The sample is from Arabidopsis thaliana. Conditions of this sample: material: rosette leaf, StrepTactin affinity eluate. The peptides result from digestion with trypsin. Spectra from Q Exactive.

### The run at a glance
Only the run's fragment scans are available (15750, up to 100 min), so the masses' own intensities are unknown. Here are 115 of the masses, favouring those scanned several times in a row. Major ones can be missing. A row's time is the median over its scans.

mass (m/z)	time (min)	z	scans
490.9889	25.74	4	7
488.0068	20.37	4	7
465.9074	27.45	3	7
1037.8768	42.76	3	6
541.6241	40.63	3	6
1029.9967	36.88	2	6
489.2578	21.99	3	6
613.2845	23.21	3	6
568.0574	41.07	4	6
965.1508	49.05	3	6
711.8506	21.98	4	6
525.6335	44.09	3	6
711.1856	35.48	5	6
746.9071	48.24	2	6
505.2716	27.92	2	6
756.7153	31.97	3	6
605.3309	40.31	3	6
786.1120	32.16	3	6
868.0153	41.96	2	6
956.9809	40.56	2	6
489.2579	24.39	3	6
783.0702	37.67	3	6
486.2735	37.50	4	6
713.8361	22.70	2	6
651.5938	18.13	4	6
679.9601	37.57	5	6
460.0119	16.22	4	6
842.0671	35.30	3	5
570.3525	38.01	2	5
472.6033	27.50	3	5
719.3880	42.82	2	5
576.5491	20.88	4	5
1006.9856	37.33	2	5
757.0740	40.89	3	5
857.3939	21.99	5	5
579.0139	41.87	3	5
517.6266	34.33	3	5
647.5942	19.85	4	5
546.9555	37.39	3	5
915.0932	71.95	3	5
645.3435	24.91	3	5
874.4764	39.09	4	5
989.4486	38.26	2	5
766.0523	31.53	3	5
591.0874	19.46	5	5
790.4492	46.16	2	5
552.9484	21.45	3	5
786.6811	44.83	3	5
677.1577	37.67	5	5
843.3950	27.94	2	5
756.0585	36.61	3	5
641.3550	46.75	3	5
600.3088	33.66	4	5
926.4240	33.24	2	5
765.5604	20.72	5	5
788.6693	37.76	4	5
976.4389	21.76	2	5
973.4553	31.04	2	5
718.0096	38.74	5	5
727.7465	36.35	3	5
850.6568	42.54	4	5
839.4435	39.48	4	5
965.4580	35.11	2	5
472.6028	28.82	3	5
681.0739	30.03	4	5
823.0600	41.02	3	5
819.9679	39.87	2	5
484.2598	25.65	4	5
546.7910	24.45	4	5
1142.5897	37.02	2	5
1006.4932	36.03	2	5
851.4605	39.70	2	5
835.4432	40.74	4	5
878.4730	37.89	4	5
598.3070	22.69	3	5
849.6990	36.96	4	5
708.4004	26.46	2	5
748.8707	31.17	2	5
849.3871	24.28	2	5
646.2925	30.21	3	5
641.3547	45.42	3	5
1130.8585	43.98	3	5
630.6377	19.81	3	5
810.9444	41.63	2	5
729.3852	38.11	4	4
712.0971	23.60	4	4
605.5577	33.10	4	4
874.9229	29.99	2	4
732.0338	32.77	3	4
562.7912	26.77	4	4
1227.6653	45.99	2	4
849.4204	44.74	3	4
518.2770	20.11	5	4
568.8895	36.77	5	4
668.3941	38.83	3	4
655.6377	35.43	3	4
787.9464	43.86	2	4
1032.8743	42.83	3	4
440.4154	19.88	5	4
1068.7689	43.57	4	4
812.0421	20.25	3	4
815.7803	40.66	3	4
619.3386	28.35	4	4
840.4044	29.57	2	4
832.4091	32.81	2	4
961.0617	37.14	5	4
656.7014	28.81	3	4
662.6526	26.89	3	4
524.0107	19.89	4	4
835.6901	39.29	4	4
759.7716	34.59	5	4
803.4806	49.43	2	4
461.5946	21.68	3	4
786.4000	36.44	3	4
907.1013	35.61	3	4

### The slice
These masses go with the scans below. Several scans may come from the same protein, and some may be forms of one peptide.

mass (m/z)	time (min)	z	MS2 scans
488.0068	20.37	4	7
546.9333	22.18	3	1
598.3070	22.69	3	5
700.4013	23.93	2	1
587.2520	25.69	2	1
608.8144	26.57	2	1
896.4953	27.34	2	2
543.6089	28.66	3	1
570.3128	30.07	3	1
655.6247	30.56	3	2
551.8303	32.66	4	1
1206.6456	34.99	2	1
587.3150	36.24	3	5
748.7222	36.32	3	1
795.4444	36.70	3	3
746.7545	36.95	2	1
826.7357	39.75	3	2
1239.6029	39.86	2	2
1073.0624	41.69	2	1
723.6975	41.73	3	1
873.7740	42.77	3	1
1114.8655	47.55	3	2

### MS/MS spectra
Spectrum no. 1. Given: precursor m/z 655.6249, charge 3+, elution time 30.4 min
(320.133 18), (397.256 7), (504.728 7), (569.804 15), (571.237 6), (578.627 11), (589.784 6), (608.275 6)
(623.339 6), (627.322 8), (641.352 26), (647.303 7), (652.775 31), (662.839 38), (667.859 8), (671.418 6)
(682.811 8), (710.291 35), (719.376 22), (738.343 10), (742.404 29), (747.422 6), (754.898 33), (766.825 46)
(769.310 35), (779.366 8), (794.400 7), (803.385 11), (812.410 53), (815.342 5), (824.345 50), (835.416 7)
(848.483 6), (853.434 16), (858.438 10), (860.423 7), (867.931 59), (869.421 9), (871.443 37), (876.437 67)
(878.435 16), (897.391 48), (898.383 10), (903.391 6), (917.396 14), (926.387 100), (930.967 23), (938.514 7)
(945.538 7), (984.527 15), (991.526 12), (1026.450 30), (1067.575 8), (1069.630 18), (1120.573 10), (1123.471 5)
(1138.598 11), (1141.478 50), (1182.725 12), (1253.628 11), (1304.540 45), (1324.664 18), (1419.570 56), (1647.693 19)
Matches: {"IGFDLDYDEKDS[+27.9949]SYNR": "40%", "IGFDLDYDEKDSS[+27.9949]YNR": "40%"}
The doubt is over which residue is modified.
Source protein: Chaperone protein ClpC1, chloroplastic (CLPC1, Q9FI56)
Annotation for the first candidate: 504.73 (y(8)-H2O^2+) | 571.24 (y(9)^2+) | 652.78 (y(10)^2+) | 710.29 (y(11)^2+) | 766.83 (y(12)^2+) | 769.31 (y(6)) | 815.34 (y(13)-H2O^2+) | 824.35 (y(13)^2+) | 926.39 (y(15)^2+) | 1026.45 (y(8)) | 1123.47 (y(9)-H2O) | 1141.48 (y(9)) | 1304.54 (y(10)) | 1419.57 (y(11)) | 1647.69 (y(13))

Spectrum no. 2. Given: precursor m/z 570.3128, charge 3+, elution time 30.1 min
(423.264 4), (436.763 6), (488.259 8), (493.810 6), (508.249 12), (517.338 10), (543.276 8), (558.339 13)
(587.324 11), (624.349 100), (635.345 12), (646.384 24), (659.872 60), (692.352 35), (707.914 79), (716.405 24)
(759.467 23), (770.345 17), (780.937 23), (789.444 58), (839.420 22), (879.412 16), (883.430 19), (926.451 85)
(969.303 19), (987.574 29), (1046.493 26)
Matches: {"MYGLEKDILEEKLK": "99%"}
Source protein: Glutamyl-tRNA reductase 1, chloroplastic (HEMA1, P42804)
Annotation: 517.34 (y(4)) | 558.34 (y(9)^2+) | 646.38 (y(5)) | 707.91 (y(12)^2+) | 759.47 (y(6)) | 780.94 (y(13)-NH3^2+) | 789.44 (y(13)^2+) | 987.57 (y(8))

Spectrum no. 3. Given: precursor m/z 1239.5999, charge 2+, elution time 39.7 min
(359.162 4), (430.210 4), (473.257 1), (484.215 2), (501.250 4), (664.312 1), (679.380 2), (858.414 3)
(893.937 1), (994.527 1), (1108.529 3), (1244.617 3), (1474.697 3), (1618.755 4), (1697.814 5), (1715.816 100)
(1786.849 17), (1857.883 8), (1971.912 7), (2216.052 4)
Matches: {"YVPFNAAPGSTESYSLDEIVYR": "90%"}
Source protein: Threonine synthase 1, chloroplastic (TS1, Q9S7B5)
Annotation: 430.21 (internal PFNA) | 501.25 (internal PFNAA) | 679.38 (y(5)) | 858.41 (y(15)^2+) | 893.94 (y(16)^2+) | 994.53 (y(8)) | 1108.53 (y(20)^2+) | 1244.62 (y(10)) | 1474.70 (y(12)) | 1618.76 (y(14)) | 1697.81 (y(15)-H2O) | 1715.82 (y(15)) | 1786.85 (y(16)) | 1857.88 (y(17)) | 1971.91 (y(18)) | 2216.05 (y(20))

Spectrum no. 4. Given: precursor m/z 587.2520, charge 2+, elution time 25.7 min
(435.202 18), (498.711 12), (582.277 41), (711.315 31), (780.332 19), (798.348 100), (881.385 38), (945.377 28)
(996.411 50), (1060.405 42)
Matches: {"LDM[+15.9949]SEFMER": "99%"}
Source protein: Chaperone protein ClpC1, chloroplastic (CLPC1, Q9FI56) (or a close relative)
Annotation: 435.20 (y(3)) | 582.28 (y(4)) | 711.32 (y(5)) | 780.33 (y(6)-H2O) | 798.35 (y(6)) | 881.39 (y(7)-CH4SO) | 945.38 (y(7)) | 996.41 (y(8)-CH4SO) | 1060.41 (y(8))

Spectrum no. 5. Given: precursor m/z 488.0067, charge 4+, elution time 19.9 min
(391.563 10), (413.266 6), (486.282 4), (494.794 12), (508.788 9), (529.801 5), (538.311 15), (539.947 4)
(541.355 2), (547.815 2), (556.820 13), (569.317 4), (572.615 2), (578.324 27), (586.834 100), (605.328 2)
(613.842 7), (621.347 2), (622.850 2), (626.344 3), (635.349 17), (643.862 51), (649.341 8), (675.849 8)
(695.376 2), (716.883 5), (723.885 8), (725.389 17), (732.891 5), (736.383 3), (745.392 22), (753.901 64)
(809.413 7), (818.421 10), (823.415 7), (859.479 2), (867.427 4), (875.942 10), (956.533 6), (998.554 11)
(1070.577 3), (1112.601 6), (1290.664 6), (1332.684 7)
Matches: {"VVDEGYNPSYGARPLRR": "99%"}
Source protein: Chaperone protein ClpC1, chloroplastic (CLPC1, Q9FI56)
Annotation: 391.56 (y(10)^3+) | 413.27 (y(7)^2+) | 486.28 (y(8)-NH3^2+) | 494.79 (y(8)^2+) | 529.80 (y(9)-NH3^2+) | 538.31 (y(9)^2+) | 541.36 (y(4)) | 578.32 (y(10)-NH3^2+) | 586.83 (y(10)^2+) | 635.35 (y(11)-NH3^2+) | 643.86 (y(11)^2+) | 716.88 (y(12)-NH3^2+) | 725.39 (y(12)^2+) | 745.39 (y(13)-NH3^2+) | 753.90 (y(13)^2+) | 809.41 (y(14)-H2O^2+) | 818.42 (y(14)^2+) | 867.43 (y(15)-NH3^2+) | 875.94 (y(15)^2+)

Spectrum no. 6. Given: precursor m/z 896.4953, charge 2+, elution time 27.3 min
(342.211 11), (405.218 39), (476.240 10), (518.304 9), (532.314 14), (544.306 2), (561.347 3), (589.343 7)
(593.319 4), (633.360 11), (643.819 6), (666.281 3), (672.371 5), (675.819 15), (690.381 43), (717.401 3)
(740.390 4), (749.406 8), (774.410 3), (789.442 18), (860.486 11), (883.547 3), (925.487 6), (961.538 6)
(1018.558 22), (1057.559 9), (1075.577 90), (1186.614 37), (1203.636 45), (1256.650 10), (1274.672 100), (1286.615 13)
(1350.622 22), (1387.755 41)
Matches: {"IYQLAQGGTAVGTGLNTK": "90%"}
Source protein: Fumarate hydratase 2 (FUM2, Q9FI53) (or a close relative)
Annotation: 405.22 (b(3)) | 518.30 (b(4)) | 532.31 (y(5)) | 589.34 (b(5)) | 593.32 (y(13)-H2O^2+) | 633.36 (y(6)) | 672.37 (y(7)-H2O) | 690.38 (y(7)) | 717.40 (b(6)) | 749.41 (y(16)-H2O^2+) | 774.41 (b(7)) | 789.44 (y(8)) | 860.49 (y(9)) | 961.54 (y(10)) | 1018.56 (y(11)) | 1057.56 (y(12)-H2O) | 1075.58 (y(12)) | 1186.61 (y(13)-NH3) | 1203.64 (y(13)) | 1256.65 (y(14)-H2O) | 1274.67 (y(14)) | 1387.76 (y(15))

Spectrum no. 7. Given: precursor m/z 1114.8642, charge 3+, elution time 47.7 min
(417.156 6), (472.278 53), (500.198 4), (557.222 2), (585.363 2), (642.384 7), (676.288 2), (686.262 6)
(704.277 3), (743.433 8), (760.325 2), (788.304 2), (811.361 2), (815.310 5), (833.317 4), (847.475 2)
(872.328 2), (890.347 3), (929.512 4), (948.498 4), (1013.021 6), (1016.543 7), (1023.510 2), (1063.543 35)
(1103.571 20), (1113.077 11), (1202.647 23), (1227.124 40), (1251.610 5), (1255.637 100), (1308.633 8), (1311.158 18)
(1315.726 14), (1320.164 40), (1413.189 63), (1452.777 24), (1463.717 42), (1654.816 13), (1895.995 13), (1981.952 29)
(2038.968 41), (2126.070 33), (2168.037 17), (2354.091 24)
Matches: {"AESETGEEGPMVTESDIQHIVSSWTGIPVEK": "99%"}
Source protein: Chaperone protein ClpC1, chloroplastic (CLPC1, Q9FI56)
Annotation: 472.28 (y(4)) | 500.20 (b(5)-H2O) | 557.22 (b(6)-H2O) | 585.36 (y(5)) | 642.38 (y(6)) | 686.26 (b(7)-H2O) | 704.28 (b(7)) | 743.43 (y(7)) | 815.31 (b(8)-H2O) | 833.32 (b(8)) | 847.48 (y(15)^2+) | 872.33 (b(9)-H2O) | 890.35 (b(9)) | 929.51 (y(8)) | 948.50 (y(17)^2+) | 1013.02 (y(18)^2+) | 1016.54 (y(9)) | 1063.54 (y(19)^2+) | 1103.57 (y(10)) | 1113.08 (y(20)^2+) | 1202.65 (y(11)) | 1227.12 (y(22)^2+) | 1255.64 (y(23)^2+) | 1311.16 (y(24)-H2O^2+) | 1315.73 (y(12)) | 1320.16 (y(24)^2+) | 1413.19 (y(26)^2+) | 1452.78 (y(13)) | 1463.72 (y(27)^2+) | 1896.00 (y(17)) | 2126.07 (y(19))

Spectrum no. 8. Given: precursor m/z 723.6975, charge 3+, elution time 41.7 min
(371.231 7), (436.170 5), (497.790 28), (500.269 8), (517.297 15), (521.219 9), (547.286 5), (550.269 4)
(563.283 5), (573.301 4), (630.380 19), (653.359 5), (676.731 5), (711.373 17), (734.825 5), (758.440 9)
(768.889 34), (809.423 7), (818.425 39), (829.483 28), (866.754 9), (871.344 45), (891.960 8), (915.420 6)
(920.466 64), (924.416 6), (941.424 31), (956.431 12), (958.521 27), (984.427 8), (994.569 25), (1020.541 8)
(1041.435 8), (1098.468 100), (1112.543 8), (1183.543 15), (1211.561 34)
Matches: {"APLESYADIGGLEAQIQEIK with an aluminium ion in place of three protons (+23.958 Da) (unlocalised)": "40%"}
Source protein: 26S proteasome regulatory subunit 4 homolog A (RPT2A, Q9SZD4) (or a close relative), if the peptide is right
Annotation: 371.23 (y(3)-H2O) | 500.27 (y(4)-NH3) | 517.30 (y(4)) | 630.38 (y(5)) | 758.44 (y(6)) | 829.48 (y(7)) | 871.34 (b(8)) | 956.43 (a(9)) | 958.52 (y(8)) | 984.43 (b(9)) | 1041.44 (b(10)) | 1098.47 (b(11)) | 1211.56 (b(12))

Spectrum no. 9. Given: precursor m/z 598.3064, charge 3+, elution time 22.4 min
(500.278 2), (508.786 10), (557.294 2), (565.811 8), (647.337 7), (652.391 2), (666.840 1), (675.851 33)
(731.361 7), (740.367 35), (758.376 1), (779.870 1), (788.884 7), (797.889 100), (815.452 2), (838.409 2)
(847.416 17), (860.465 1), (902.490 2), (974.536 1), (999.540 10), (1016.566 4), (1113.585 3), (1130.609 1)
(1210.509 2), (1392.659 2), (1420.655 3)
Against scan 5, the neutral mass is about 156.10 Da lighter. Shifted by that mass, divided by the ion's charge: that scan's y(10)^2+ to 508.79 (y(9)^2+ here), y(11)^2+ to 565.81 (y(10)^2+ here), y(12)^2+ to 647.34 (y(11)^2+ here), y(13)^2+ to 675.85 (y(12)^2+ here), y(14)^2+ to 740.37 (y(13)^2+ here).
Matches: {"VVDEGYNPSYGARPLR": "90%"}
Source protein: Chaperone protein ClpC1, chloroplastic (CLPC1, Q9FI56)
Annotation: 500.28 (y(9)-NH3^2+) | 508.79 (y(9)^2+) | 557.29 (y(10)-NH3^2+) | 565.81 (y(10)^2+) | 647.34 (y(11)^2+) | 652.39 (y(6)-NH3) | 666.84 (y(12)-H2O^2+) | 675.85 (y(12)^2+) | 731.36 (y(13)-H2O^2+) | 740.37 (y(13)^2+) | 788.88 (y(14)-H2O^2+) | 797.89 (y(14)^2+) | 815.45 (y(7)-NH3) | 838.41 (y(15)-H2O^2+) | 847.42 (y(15)^2+) | 902.49 (y(8)-NH3) | 999.54 (y(9)-NH3) | 1016.57 (y(9)) | 1113.59 (y(10)-NH3) | 1130.61 (y(10))

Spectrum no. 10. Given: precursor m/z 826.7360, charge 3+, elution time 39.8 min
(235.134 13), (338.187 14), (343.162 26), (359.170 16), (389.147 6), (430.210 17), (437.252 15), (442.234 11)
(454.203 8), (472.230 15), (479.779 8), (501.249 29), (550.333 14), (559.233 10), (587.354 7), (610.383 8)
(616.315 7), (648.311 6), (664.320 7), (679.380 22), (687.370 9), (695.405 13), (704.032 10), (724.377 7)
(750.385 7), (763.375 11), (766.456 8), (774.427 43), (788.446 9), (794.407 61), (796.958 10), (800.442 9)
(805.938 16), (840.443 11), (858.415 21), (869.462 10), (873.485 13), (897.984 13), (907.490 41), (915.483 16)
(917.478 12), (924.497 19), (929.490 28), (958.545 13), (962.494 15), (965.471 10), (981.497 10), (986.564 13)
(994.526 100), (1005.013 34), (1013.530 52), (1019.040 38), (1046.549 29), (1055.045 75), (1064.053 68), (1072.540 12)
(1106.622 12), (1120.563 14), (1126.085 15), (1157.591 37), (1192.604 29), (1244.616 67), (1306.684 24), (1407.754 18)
The same neutral mass as scan 3, at another charge and at about the same time. Shared peaks include scan 3's y(5), y(8), y(10) and y(15)^2+.
Matches: {"YVPFNAAPGSTESYSLDEIVYR": "90%"}
Source protein: Threonine synthase 1, chloroplastic (TS1, Q9S7B5)
Annotation: 338.19 (y(2)) | 343.16 (internal PGST) | 359.17 (internal PFN) | 430.21 (internal PFNA) | 437.25 (y(3)) | 501.25 (internal PFNAA) | 550.33 (y(4)) | 679.38 (y(5)) | 763.38 (b(7)) | 794.41 (y(6)) | 858.42 (y(15)^2+) | 907.49 (y(7)) | 994.53 (y(8)) | 1157.59 (y(9)) | 1244.62 (y(10))

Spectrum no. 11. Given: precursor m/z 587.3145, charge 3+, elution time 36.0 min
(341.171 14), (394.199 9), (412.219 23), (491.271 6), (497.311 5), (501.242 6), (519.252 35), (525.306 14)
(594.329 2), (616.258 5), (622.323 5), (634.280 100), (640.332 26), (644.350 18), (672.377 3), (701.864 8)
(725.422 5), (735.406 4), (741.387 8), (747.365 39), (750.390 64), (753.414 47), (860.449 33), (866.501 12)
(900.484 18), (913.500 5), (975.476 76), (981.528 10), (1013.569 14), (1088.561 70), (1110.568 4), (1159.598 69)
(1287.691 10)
Matches: {"FLPDKAIDLIDEAGSR": "99%"}
Source protein: Chaperone protein ClpC1, chloroplastic (CLPC1, Q9FI56) (or a close relative)
Annotation: 412.22 (internal PDKA) | 501.24 (y(5)-H2O) | 519.25 (y(5)) | 525.31 (internal PDKAI) | 634.28 (y(6)) | 640.33 (internal PDKAID) | 644.35 (y(12)^2+) | 672.38 (b(6)) | 701.86 (y(13)^2+) | 741.39 (b(14)-NH3^2+) | 747.37 (y(7)) | 750.39 (y(14)^2+) | 860.45 (y(8)) | 900.48 (b(8)) | 975.48 (y(9)) | 1013.57 (b(9)) | 1088.56 (y(10)) | 1159.60 (y(11)) | 1287.69 (y(12))

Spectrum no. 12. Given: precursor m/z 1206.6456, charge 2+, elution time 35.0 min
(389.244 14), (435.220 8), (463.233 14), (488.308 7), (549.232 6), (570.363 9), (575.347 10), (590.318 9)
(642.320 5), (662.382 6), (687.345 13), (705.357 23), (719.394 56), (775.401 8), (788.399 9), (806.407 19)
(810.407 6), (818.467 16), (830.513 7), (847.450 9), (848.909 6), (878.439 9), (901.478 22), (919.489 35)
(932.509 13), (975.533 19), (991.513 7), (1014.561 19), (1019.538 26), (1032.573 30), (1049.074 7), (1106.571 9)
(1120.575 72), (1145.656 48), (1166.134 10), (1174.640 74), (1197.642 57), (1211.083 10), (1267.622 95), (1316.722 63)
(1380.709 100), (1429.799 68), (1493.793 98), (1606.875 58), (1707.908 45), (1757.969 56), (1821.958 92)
Matches: {"TVDFKNTLLIM[+15.9949]TSNVGSSVIEK": "99%"}
Source protein: Chaperone protein ClpC1, chloroplastic (CLPC1, Q9FI56) (or a close relative)
Annotation: 389.24 (y(3)) | 488.31 (y(4)) | 575.35 (y(5)) | 662.38 (y(6)) | 687.35 (b(6)-H2O) | 705.36 (b(6)) | 719.39 (y(7)) | 788.40 (b(7)-H2O) | 806.41 (b(7)) | 818.47 (y(8)) | 847.45 (b(15)^2+) | 901.48 (b(8)-H2O) | 919.49 (b(8)) | 932.51 (y(9)) | 975.53 (y(18)^2+) | 1014.56 (b(9)-H2O) | 1019.54 (y(10)) | 1032.57 (b(9)) | 1049.07 (y(19)^2+) | 1106.57 (y(20)^2+) | 1120.58 (y(11)) | 1145.66 (b(10)) | 1174.64 (parent-CH4SO^2+) | 1197.64 (parent-H2O^2+) | 1267.62 (y(12)) | 1380.71 (y(13)) | 1429.80 (y(14)-CH4SO) | 1493.79 (y(14)) | 1606.88 (y(15)) | 1707.91 (y(16)) | 1757.97 (y(17)-CH4SO) | 1821.96 (y(17))

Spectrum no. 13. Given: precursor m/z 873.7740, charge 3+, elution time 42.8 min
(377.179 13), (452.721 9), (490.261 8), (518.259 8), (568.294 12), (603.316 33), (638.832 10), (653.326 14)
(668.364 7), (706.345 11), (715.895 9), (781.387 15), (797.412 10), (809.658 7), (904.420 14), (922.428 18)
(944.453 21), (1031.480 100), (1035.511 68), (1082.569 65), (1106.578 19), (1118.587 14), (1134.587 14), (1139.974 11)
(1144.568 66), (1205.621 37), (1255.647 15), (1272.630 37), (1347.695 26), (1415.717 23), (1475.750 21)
Matches: {"[+57.0215]-LRYTDESLVAAAQLSYQYISDR": "45%", "LRYTD[+57.0215]ESLVAAAQLSYQYISDR": "15%", "LRYTDE[+57.0215]SLVAAAQLSYQYISDR": "10%"}
The doubt is over which residue is modified.
Source protein: Chaperone protein ClpC1, chloroplastic (CLPC1, Q9FI56), if the peptide is right
Annotation for the first candidate: 377.18 (y(3)) | 490.26 (y(4)) | 518.26 (b(8)^2+) | 603.32 (b(10)^2+) | 638.83 (b(11)^2+) | 653.33 (y(5)) | 706.35 (b(5)) | 781.39 (y(6)) | 904.42 (b(7)-H2O) | 922.43 (b(7)) | 944.45 (y(7)) | 1031.48 (y(8)) | 1035.51 (b(8)) | 1134.59 (b(9)) | 1144.57 (y(9)) | 1205.62 (b(10)) | 1272.63 (y(10)) | 1347.70 (b(12)) | 1475.75 (b(13))

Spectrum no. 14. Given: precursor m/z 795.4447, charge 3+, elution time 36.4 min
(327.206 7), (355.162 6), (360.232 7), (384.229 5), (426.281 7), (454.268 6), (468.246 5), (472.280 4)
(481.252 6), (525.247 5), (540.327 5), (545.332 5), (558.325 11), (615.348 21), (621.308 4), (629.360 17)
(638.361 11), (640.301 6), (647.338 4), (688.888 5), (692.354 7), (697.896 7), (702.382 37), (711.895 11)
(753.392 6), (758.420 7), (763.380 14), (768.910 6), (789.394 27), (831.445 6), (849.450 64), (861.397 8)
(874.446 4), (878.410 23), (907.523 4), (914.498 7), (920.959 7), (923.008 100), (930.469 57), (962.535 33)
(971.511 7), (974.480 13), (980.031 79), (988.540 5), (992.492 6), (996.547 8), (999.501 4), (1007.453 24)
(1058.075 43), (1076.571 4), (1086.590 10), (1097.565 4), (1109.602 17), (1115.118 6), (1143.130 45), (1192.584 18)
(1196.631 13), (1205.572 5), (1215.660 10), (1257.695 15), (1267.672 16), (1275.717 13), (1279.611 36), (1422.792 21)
Matches: {"VGLK[+27.9949]NPNRPIASFIFSGPTGVGK": "90%"}
Source protein: Chaperone protein ClpC1, chloroplastic (CLPC1, Q9FI56) (or a close relative)
Annotation: 327.21 (internal GLK[+27.9949]) | 558.33 (y(6)) | 615.35 (y(7)) | 629.36 (b(12)-H2O^2+) | 638.36 (b(12)^2+) | 702.38 (y(8)) | 711.90 (b(13)^2+) | 831.45 (y(9)-H2O) | 849.45 (y(9)) | 914.50 (y(18)-NH3^2+) | 923.01 (y(18)^2+) | 962.54 (y(10)) | 971.51 (y(19)-NH3^2+) | 980.03 (y(19)^2+) | 1058.08 (y(20)^2+) | 1109.60 (y(11)) | 1143.13 (y(22)^2+) | 1196.63 (y(12)) | 1267.67 (y(13)) | 1275.72 (b(12)) | 1422.79 (b(13))

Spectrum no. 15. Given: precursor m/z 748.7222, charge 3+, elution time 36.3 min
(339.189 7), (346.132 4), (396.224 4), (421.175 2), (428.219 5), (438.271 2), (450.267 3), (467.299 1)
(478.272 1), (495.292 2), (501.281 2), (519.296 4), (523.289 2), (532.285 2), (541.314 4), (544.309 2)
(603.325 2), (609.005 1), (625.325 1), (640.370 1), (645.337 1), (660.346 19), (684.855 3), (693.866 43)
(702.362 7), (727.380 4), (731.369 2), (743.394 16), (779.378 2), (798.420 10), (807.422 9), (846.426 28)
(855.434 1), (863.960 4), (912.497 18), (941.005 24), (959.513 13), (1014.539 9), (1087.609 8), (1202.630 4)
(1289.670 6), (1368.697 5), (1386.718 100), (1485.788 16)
Matches: {"DTFGPIQVPSDKLWGAQTQR": "99%"}
Source protein: Fumarate hydratase 2 (FUM2, Q9FI53) (or a close relative)
Annotation: 396.22 (internal GPIQ) | 421.18 (b(4)) | 428.22 (internal PSDK) | 438.27 (internal PIQV) | 532.29 (y(4)) | 544.31 (y(9)^2+) | 603.33 (y(5)) | 645.34 (y(11)^2+) | 660.35 (y(6)) | 684.86 (y(12)-H2O^2+) | 693.87 (y(12)^2+) | 727.38 (internal PSDKLW) | 743.39 (y(13)^2+) | 798.42 (y(14)-H2O^2+) | 807.42 (y(14)^2+) | 846.43 (y(7)) | 863.96 (y(15)^2+) | 912.50 (y(16)^2+) | 941.01 (y(17)^2+) | 959.51 (y(8)) | 1014.54 (y(18)^2+) | 1087.61 (y(9)) | 1202.63 (y(10)) | 1289.67 (y(11)) | 1368.70 (y(12)-H2O) | 1386.72 (y(12)) | 1485.79 (y(13))

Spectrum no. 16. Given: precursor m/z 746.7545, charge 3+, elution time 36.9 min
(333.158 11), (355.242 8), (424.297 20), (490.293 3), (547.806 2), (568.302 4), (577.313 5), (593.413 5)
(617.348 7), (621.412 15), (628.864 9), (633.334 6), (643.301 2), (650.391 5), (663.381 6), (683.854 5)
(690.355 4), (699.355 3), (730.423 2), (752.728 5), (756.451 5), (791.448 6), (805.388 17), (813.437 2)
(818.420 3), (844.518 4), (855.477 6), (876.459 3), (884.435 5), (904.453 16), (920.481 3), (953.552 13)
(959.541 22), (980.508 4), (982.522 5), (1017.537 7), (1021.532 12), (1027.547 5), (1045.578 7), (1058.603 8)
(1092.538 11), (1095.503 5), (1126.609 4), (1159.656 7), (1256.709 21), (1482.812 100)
Matches: {"[+57.0215]-FQPVKVPEPTVDETIQILK": "70%"}
Source protein: Chaperone protein ClpC1, chloroplastic (CLPC1, Q9FI56), if the peptide is right
Annotation: 333.16 (b(2)) | 628.86 (y(11)^2+) | 650.39 (internal PVKVPE) | 756.45 (b(6)) | 791.45 (y(14)^2+) | 844.52 (y(7)) | 855.48 (y(15)^2+) | 953.55 (y(17)^2+) | 959.54 (y(8)) | 982.52 (b(8)) | 1058.60 (y(9)) | 1159.66 (y(10)) | 1256.71 (y(11)) | 1482.81 (y(13))

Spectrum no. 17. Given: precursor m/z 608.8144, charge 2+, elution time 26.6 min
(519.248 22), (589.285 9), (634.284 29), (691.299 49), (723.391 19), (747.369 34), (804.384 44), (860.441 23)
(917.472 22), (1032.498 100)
Matches: {"AIDLID[+57.0215]EAGSR": "65%", "AIDLIDE[+57.0215]AGSR": "5%"}
The doubt is over which residue is modified.
Source protein: Chaperone protein ClpC1, chloroplastic (CLPC1, Q9FI56) (or a close relative), if the peptide is right
Annotation for the first candidate: 519.25 (y(5)) | 691.30 (y(6)) | 804.38 (y(7)) | 917.47 (y(8)) | 1032.50 (y(9))

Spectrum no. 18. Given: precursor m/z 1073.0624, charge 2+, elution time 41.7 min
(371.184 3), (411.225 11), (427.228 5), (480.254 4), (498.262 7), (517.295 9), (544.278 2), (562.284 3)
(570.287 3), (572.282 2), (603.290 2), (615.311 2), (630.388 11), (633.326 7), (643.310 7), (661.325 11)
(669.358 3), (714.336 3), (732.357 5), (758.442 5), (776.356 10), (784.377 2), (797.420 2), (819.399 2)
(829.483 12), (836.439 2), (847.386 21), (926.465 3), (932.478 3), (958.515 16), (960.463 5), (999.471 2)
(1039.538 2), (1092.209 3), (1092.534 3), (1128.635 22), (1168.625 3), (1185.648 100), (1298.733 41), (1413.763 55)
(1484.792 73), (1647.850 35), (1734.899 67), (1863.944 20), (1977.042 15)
Matches: {"APLESYADIGGLEAQIQEIK": "99%"}
Source protein: 26S proteasome regulatory subunit 4 homolog A (RPT2A, Q9SZD4) (or a close relative)
Annotation: 411.23 (b(4)) | 480.25 (b(5)-H2O) | 498.26 (b(5)) | 517.30 (y(4)) | 630.39 (y(5)) | 633.33 (a(6)) | 643.31 (b(6)-H2O) | 661.33 (b(6)) | 714.34 (b(7)-H2O) | 732.36 (b(7)) | 758.44 (y(6)) | 829.48 (y(7)) | 847.39 (b(8)) | 932.48 (y(17)^2+) | 958.52 (y(8)) | 960.46 (b(9)) | 999.47 (b(10)-H2O) | 1128.64 (y(10)) | 1168.63 (y(11)-NH3) | 1185.65 (y(11)) | 1298.73 (y(12)) | 1413.76 (y(13)) | 1484.79 (y(14)) | 1647.85 (y(15)) | 1734.90 (y(16)) | 1863.94 (y(17)) | 1977.04 (y(18))

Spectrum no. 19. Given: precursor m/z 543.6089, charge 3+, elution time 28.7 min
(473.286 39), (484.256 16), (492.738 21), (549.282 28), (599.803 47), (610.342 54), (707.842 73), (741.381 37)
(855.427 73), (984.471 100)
Matches: {"TLSETLENMHALNR": "99%"}
Source protein: Glutamyl-tRNA reductase 1, chloroplastic (HEMA1, P42804)
Annotation: 473.29 (y(4)) | 492.74 (y(8)^2+) | 549.28 (y(9)^2+) | 599.80 (y(10)^2+) | 610.34 (y(5)) | 707.84 (y(12)^2+) | 741.38 (y(6)) | 855.43 (y(7)) | 984.47 (y(8))

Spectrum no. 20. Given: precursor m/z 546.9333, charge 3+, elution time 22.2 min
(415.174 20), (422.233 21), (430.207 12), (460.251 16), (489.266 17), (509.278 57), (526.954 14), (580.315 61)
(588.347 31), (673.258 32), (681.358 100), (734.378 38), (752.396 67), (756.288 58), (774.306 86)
Matches: {"YNHEETIATASFAGK": "99%"}
Source protein: 4-hydroxy-3-methylbut-2-enyl diphosphate reductase, chloroplastic (ISPH, Q94B35)
Annotation: 415.17 (b(3)) | 509.28 (y(5)) | 580.32 (y(6)) | 673.26 (b(5)) | 681.36 (y(7)) | 734.38 (y(8)-H2O) | 752.40 (y(8)) | 756.29 (b(6)-H2O) | 774.31 (b(6))

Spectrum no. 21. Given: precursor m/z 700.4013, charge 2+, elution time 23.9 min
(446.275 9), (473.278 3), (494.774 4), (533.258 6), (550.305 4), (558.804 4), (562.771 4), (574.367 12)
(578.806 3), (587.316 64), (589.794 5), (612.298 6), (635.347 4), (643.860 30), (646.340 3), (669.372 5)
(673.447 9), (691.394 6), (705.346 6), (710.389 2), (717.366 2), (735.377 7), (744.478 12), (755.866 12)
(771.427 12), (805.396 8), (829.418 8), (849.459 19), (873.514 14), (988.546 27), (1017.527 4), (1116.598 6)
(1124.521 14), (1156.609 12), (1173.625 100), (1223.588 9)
Matches: {"IIGQDEAVKAISR": "99%"}
Source protein: Chaperone protein ClpC1, chloroplastic (CLPC1, Q9FI56)
Annotation: 446.28 (y(4)) | 494.77 (y(9)^2+) | 558.80 (y(10)^2+) | 574.37 (y(5)) | 578.81 (y(11)-NH3^2+) | 587.32 (y(11)^2+) | 635.35 (y(12)-NH3^2+) | 643.86 (y(12)^2+) | 673.45 (y(6)) | 691.39 (parent-H2O^2+) | 744.48 (y(7)) | 873.51 (y(8)) | 988.55 (y(9)) | 1116.60 (y(10)) | 1156.61 (y(11)-NH3) | 1173.63 (y(11))

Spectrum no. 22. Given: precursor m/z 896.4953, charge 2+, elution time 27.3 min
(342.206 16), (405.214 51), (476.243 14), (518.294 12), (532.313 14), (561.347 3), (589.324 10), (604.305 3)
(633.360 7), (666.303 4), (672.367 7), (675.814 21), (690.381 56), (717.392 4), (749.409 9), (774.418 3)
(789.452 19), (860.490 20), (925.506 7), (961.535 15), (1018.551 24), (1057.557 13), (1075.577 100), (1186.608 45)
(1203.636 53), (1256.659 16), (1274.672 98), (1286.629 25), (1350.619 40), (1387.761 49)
Same precursor as scan 6 and at about the same time. Shared peaks include that scan's y(8), y(9), y(10), y(11), y(12), y(13), y(14) and y(15).
Matches: {"IYQLAQGGTAVGTGLNTK": "90%"}
Source protein: Fumarate hydratase 2 (FUM2, Q9FI53) (or a close relative)
Annotation: 405.21 (b(3)) | 518.29 (b(4)) | 532.31 (y(5)) | 633.36 (y(6)) | 672.37 (y(7)-H2O) | 690.38 (y(7)) | 717.39 (b(6)) | 749.41 (y(16)-H2O^2+) | 774.42 (b(7)) | 789.45 (y(8)) | 860.49 (y(9)) | 961.54 (y(10)) | 1018.55 (y(11)) | 1057.56 (y(12)-H2O) | 1075.58 (y(12)) | 1186.61 (y(13)-NH3) | 1203.64 (y(13)) | 1256.66 (y(14)-H2O) | 1274.67 (y(14)) | 1387.76 (y(15))

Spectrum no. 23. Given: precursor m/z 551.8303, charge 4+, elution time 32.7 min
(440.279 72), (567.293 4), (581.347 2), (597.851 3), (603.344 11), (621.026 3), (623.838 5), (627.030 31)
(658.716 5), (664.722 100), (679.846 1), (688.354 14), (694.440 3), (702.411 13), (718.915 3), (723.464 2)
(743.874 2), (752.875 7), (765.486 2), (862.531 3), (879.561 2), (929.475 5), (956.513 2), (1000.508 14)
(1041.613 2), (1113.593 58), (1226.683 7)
Matches: {"VILATNRIESLDPALLRPGR": "90%"}
Source protein: 26S proteasome regulatory subunit 4 homolog A (RPT2A, Q9SZD4) (or a close relative)
Annotation: 440.28 (y(8)^2+) | 581.35 (y(5)-NH3) | 597.85 (y(11)^2+) | 603.34 (y(16)^3+) | 627.03 (y(17)^3+) | 664.72 (y(18)^3+) | 694.44 (y(6)-NH3) | 702.41 (y(19)^3+) | 718.92 (y(13)^2+) | 765.49 (y(7)-NH3) | 862.53 (y(8)-NH3) | 879.56 (y(8))

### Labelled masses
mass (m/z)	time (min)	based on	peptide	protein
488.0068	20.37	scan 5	VVDEGYNPSYGARPLRR	CLPC1
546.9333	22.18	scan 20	YNHEETIATASFAGK	ISPH
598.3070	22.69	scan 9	VVDEGYNPSYGARPLR	CLPC1
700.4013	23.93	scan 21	IIGQDEAVKAISR	CLPC1
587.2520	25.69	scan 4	LDM[+15.9949]SEFMER	CLPC1 (or a close relative)
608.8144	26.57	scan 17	AIDLID[+57.0215]EAGSR (uncertain)	CLPC1 (or a close relative), if the peptide is right
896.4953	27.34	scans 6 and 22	IYQLAQGGTAVGTGLNTK	FUM2 (or a close relative)
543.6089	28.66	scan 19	TLSETLENMHALNR	HEMA1
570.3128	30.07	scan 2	MYGLEKDILEEKLK	HEMA1
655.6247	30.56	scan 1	IGFDLDYDEKDS[+27.9949]SYNR (site uncertain)	CLPC1
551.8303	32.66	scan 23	VILATNRIESLDPALLRPGR	RPT2A (or a close relative)
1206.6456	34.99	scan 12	TVDFKNTLLIM[+15.9949]TSNVGSSVIEK	CLPC1 (or a close relative)
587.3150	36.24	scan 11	FLPDKAIDLIDEAGSR	CLPC1 (or a close relative)
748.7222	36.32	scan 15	DTFGPIQVPSDKLWGAQTQR	FUM2 (or a close relative)
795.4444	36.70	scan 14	VGLK[+27.9949]NPNRPIASFIFSGPTGVGK	CLPC1 (or a close relative)
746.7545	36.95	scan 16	[+57.0215]-FQPVKVPEPTVDETIQILK (uncertain)	CLPC1, if the peptide is right
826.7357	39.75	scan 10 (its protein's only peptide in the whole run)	YVPFNAAPGSTESYSLDEIVYR	TS1 (rests on one peptide)
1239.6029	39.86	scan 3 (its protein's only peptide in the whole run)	YVPFNAAPGSTESYSLDEIVYR	TS1 (rests on one peptide)
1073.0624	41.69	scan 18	APLESYADIGGLEAQIQEIK	RPT2A (or a close relative)
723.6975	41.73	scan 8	APLESYADIGGLEAQIQEIK and an aluminium ion in place of three protons (+23.958 Da), position not fixed by the fragments (only a guess)	RPT2A (or a close relative), if the peptide is right
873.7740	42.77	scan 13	[+57.0215]-LRYTDESLVAAAQLSYQYISDR (only a guess)	CLPC1, if the peptide is right
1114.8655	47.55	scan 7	AESETGEEGPMVTESDIQHIVSSWTGIPVEK	CLPC1

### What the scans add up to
- Scans 1, 4, 5, 7, 9, 11, 12, 14 and 21: 9 peptides of Chaperone protein ClpC1, chloroplastic (CLPC1, Q9FI56). These scans cover residues 480-495, 560-590, 610-622, 629-651, 672-680, 746-767, 772-787 and 854-870 of its 929 residues. 4 of the peptides could also come from a close relative. Scans 13, 16 and 17 may belong here too.
- Scans 2 and 19: 2 peptides of Glutamyl-tRNA reductase 1, chloroplastic (HEMA1, P42804). These scans cover residues 508-535 of its 543 residues.
- Scans 6, 15 and 22: 2 peptides of Fumarate hydratase 2 (FUM2, Q9FI53). These scans cover residues 44-63 and 257-274 of its 499 residues. Each could also come from a close relative.
- Scans 18 and 23: 2 peptides of 26S proteasome regulatory subunit 4 homolog A (RPT2A, Q9SZD4). These scans cover residues 182-201 and 330-349 of its 443 residues. Each could also come from a close relative. Scan 8 may belong here too.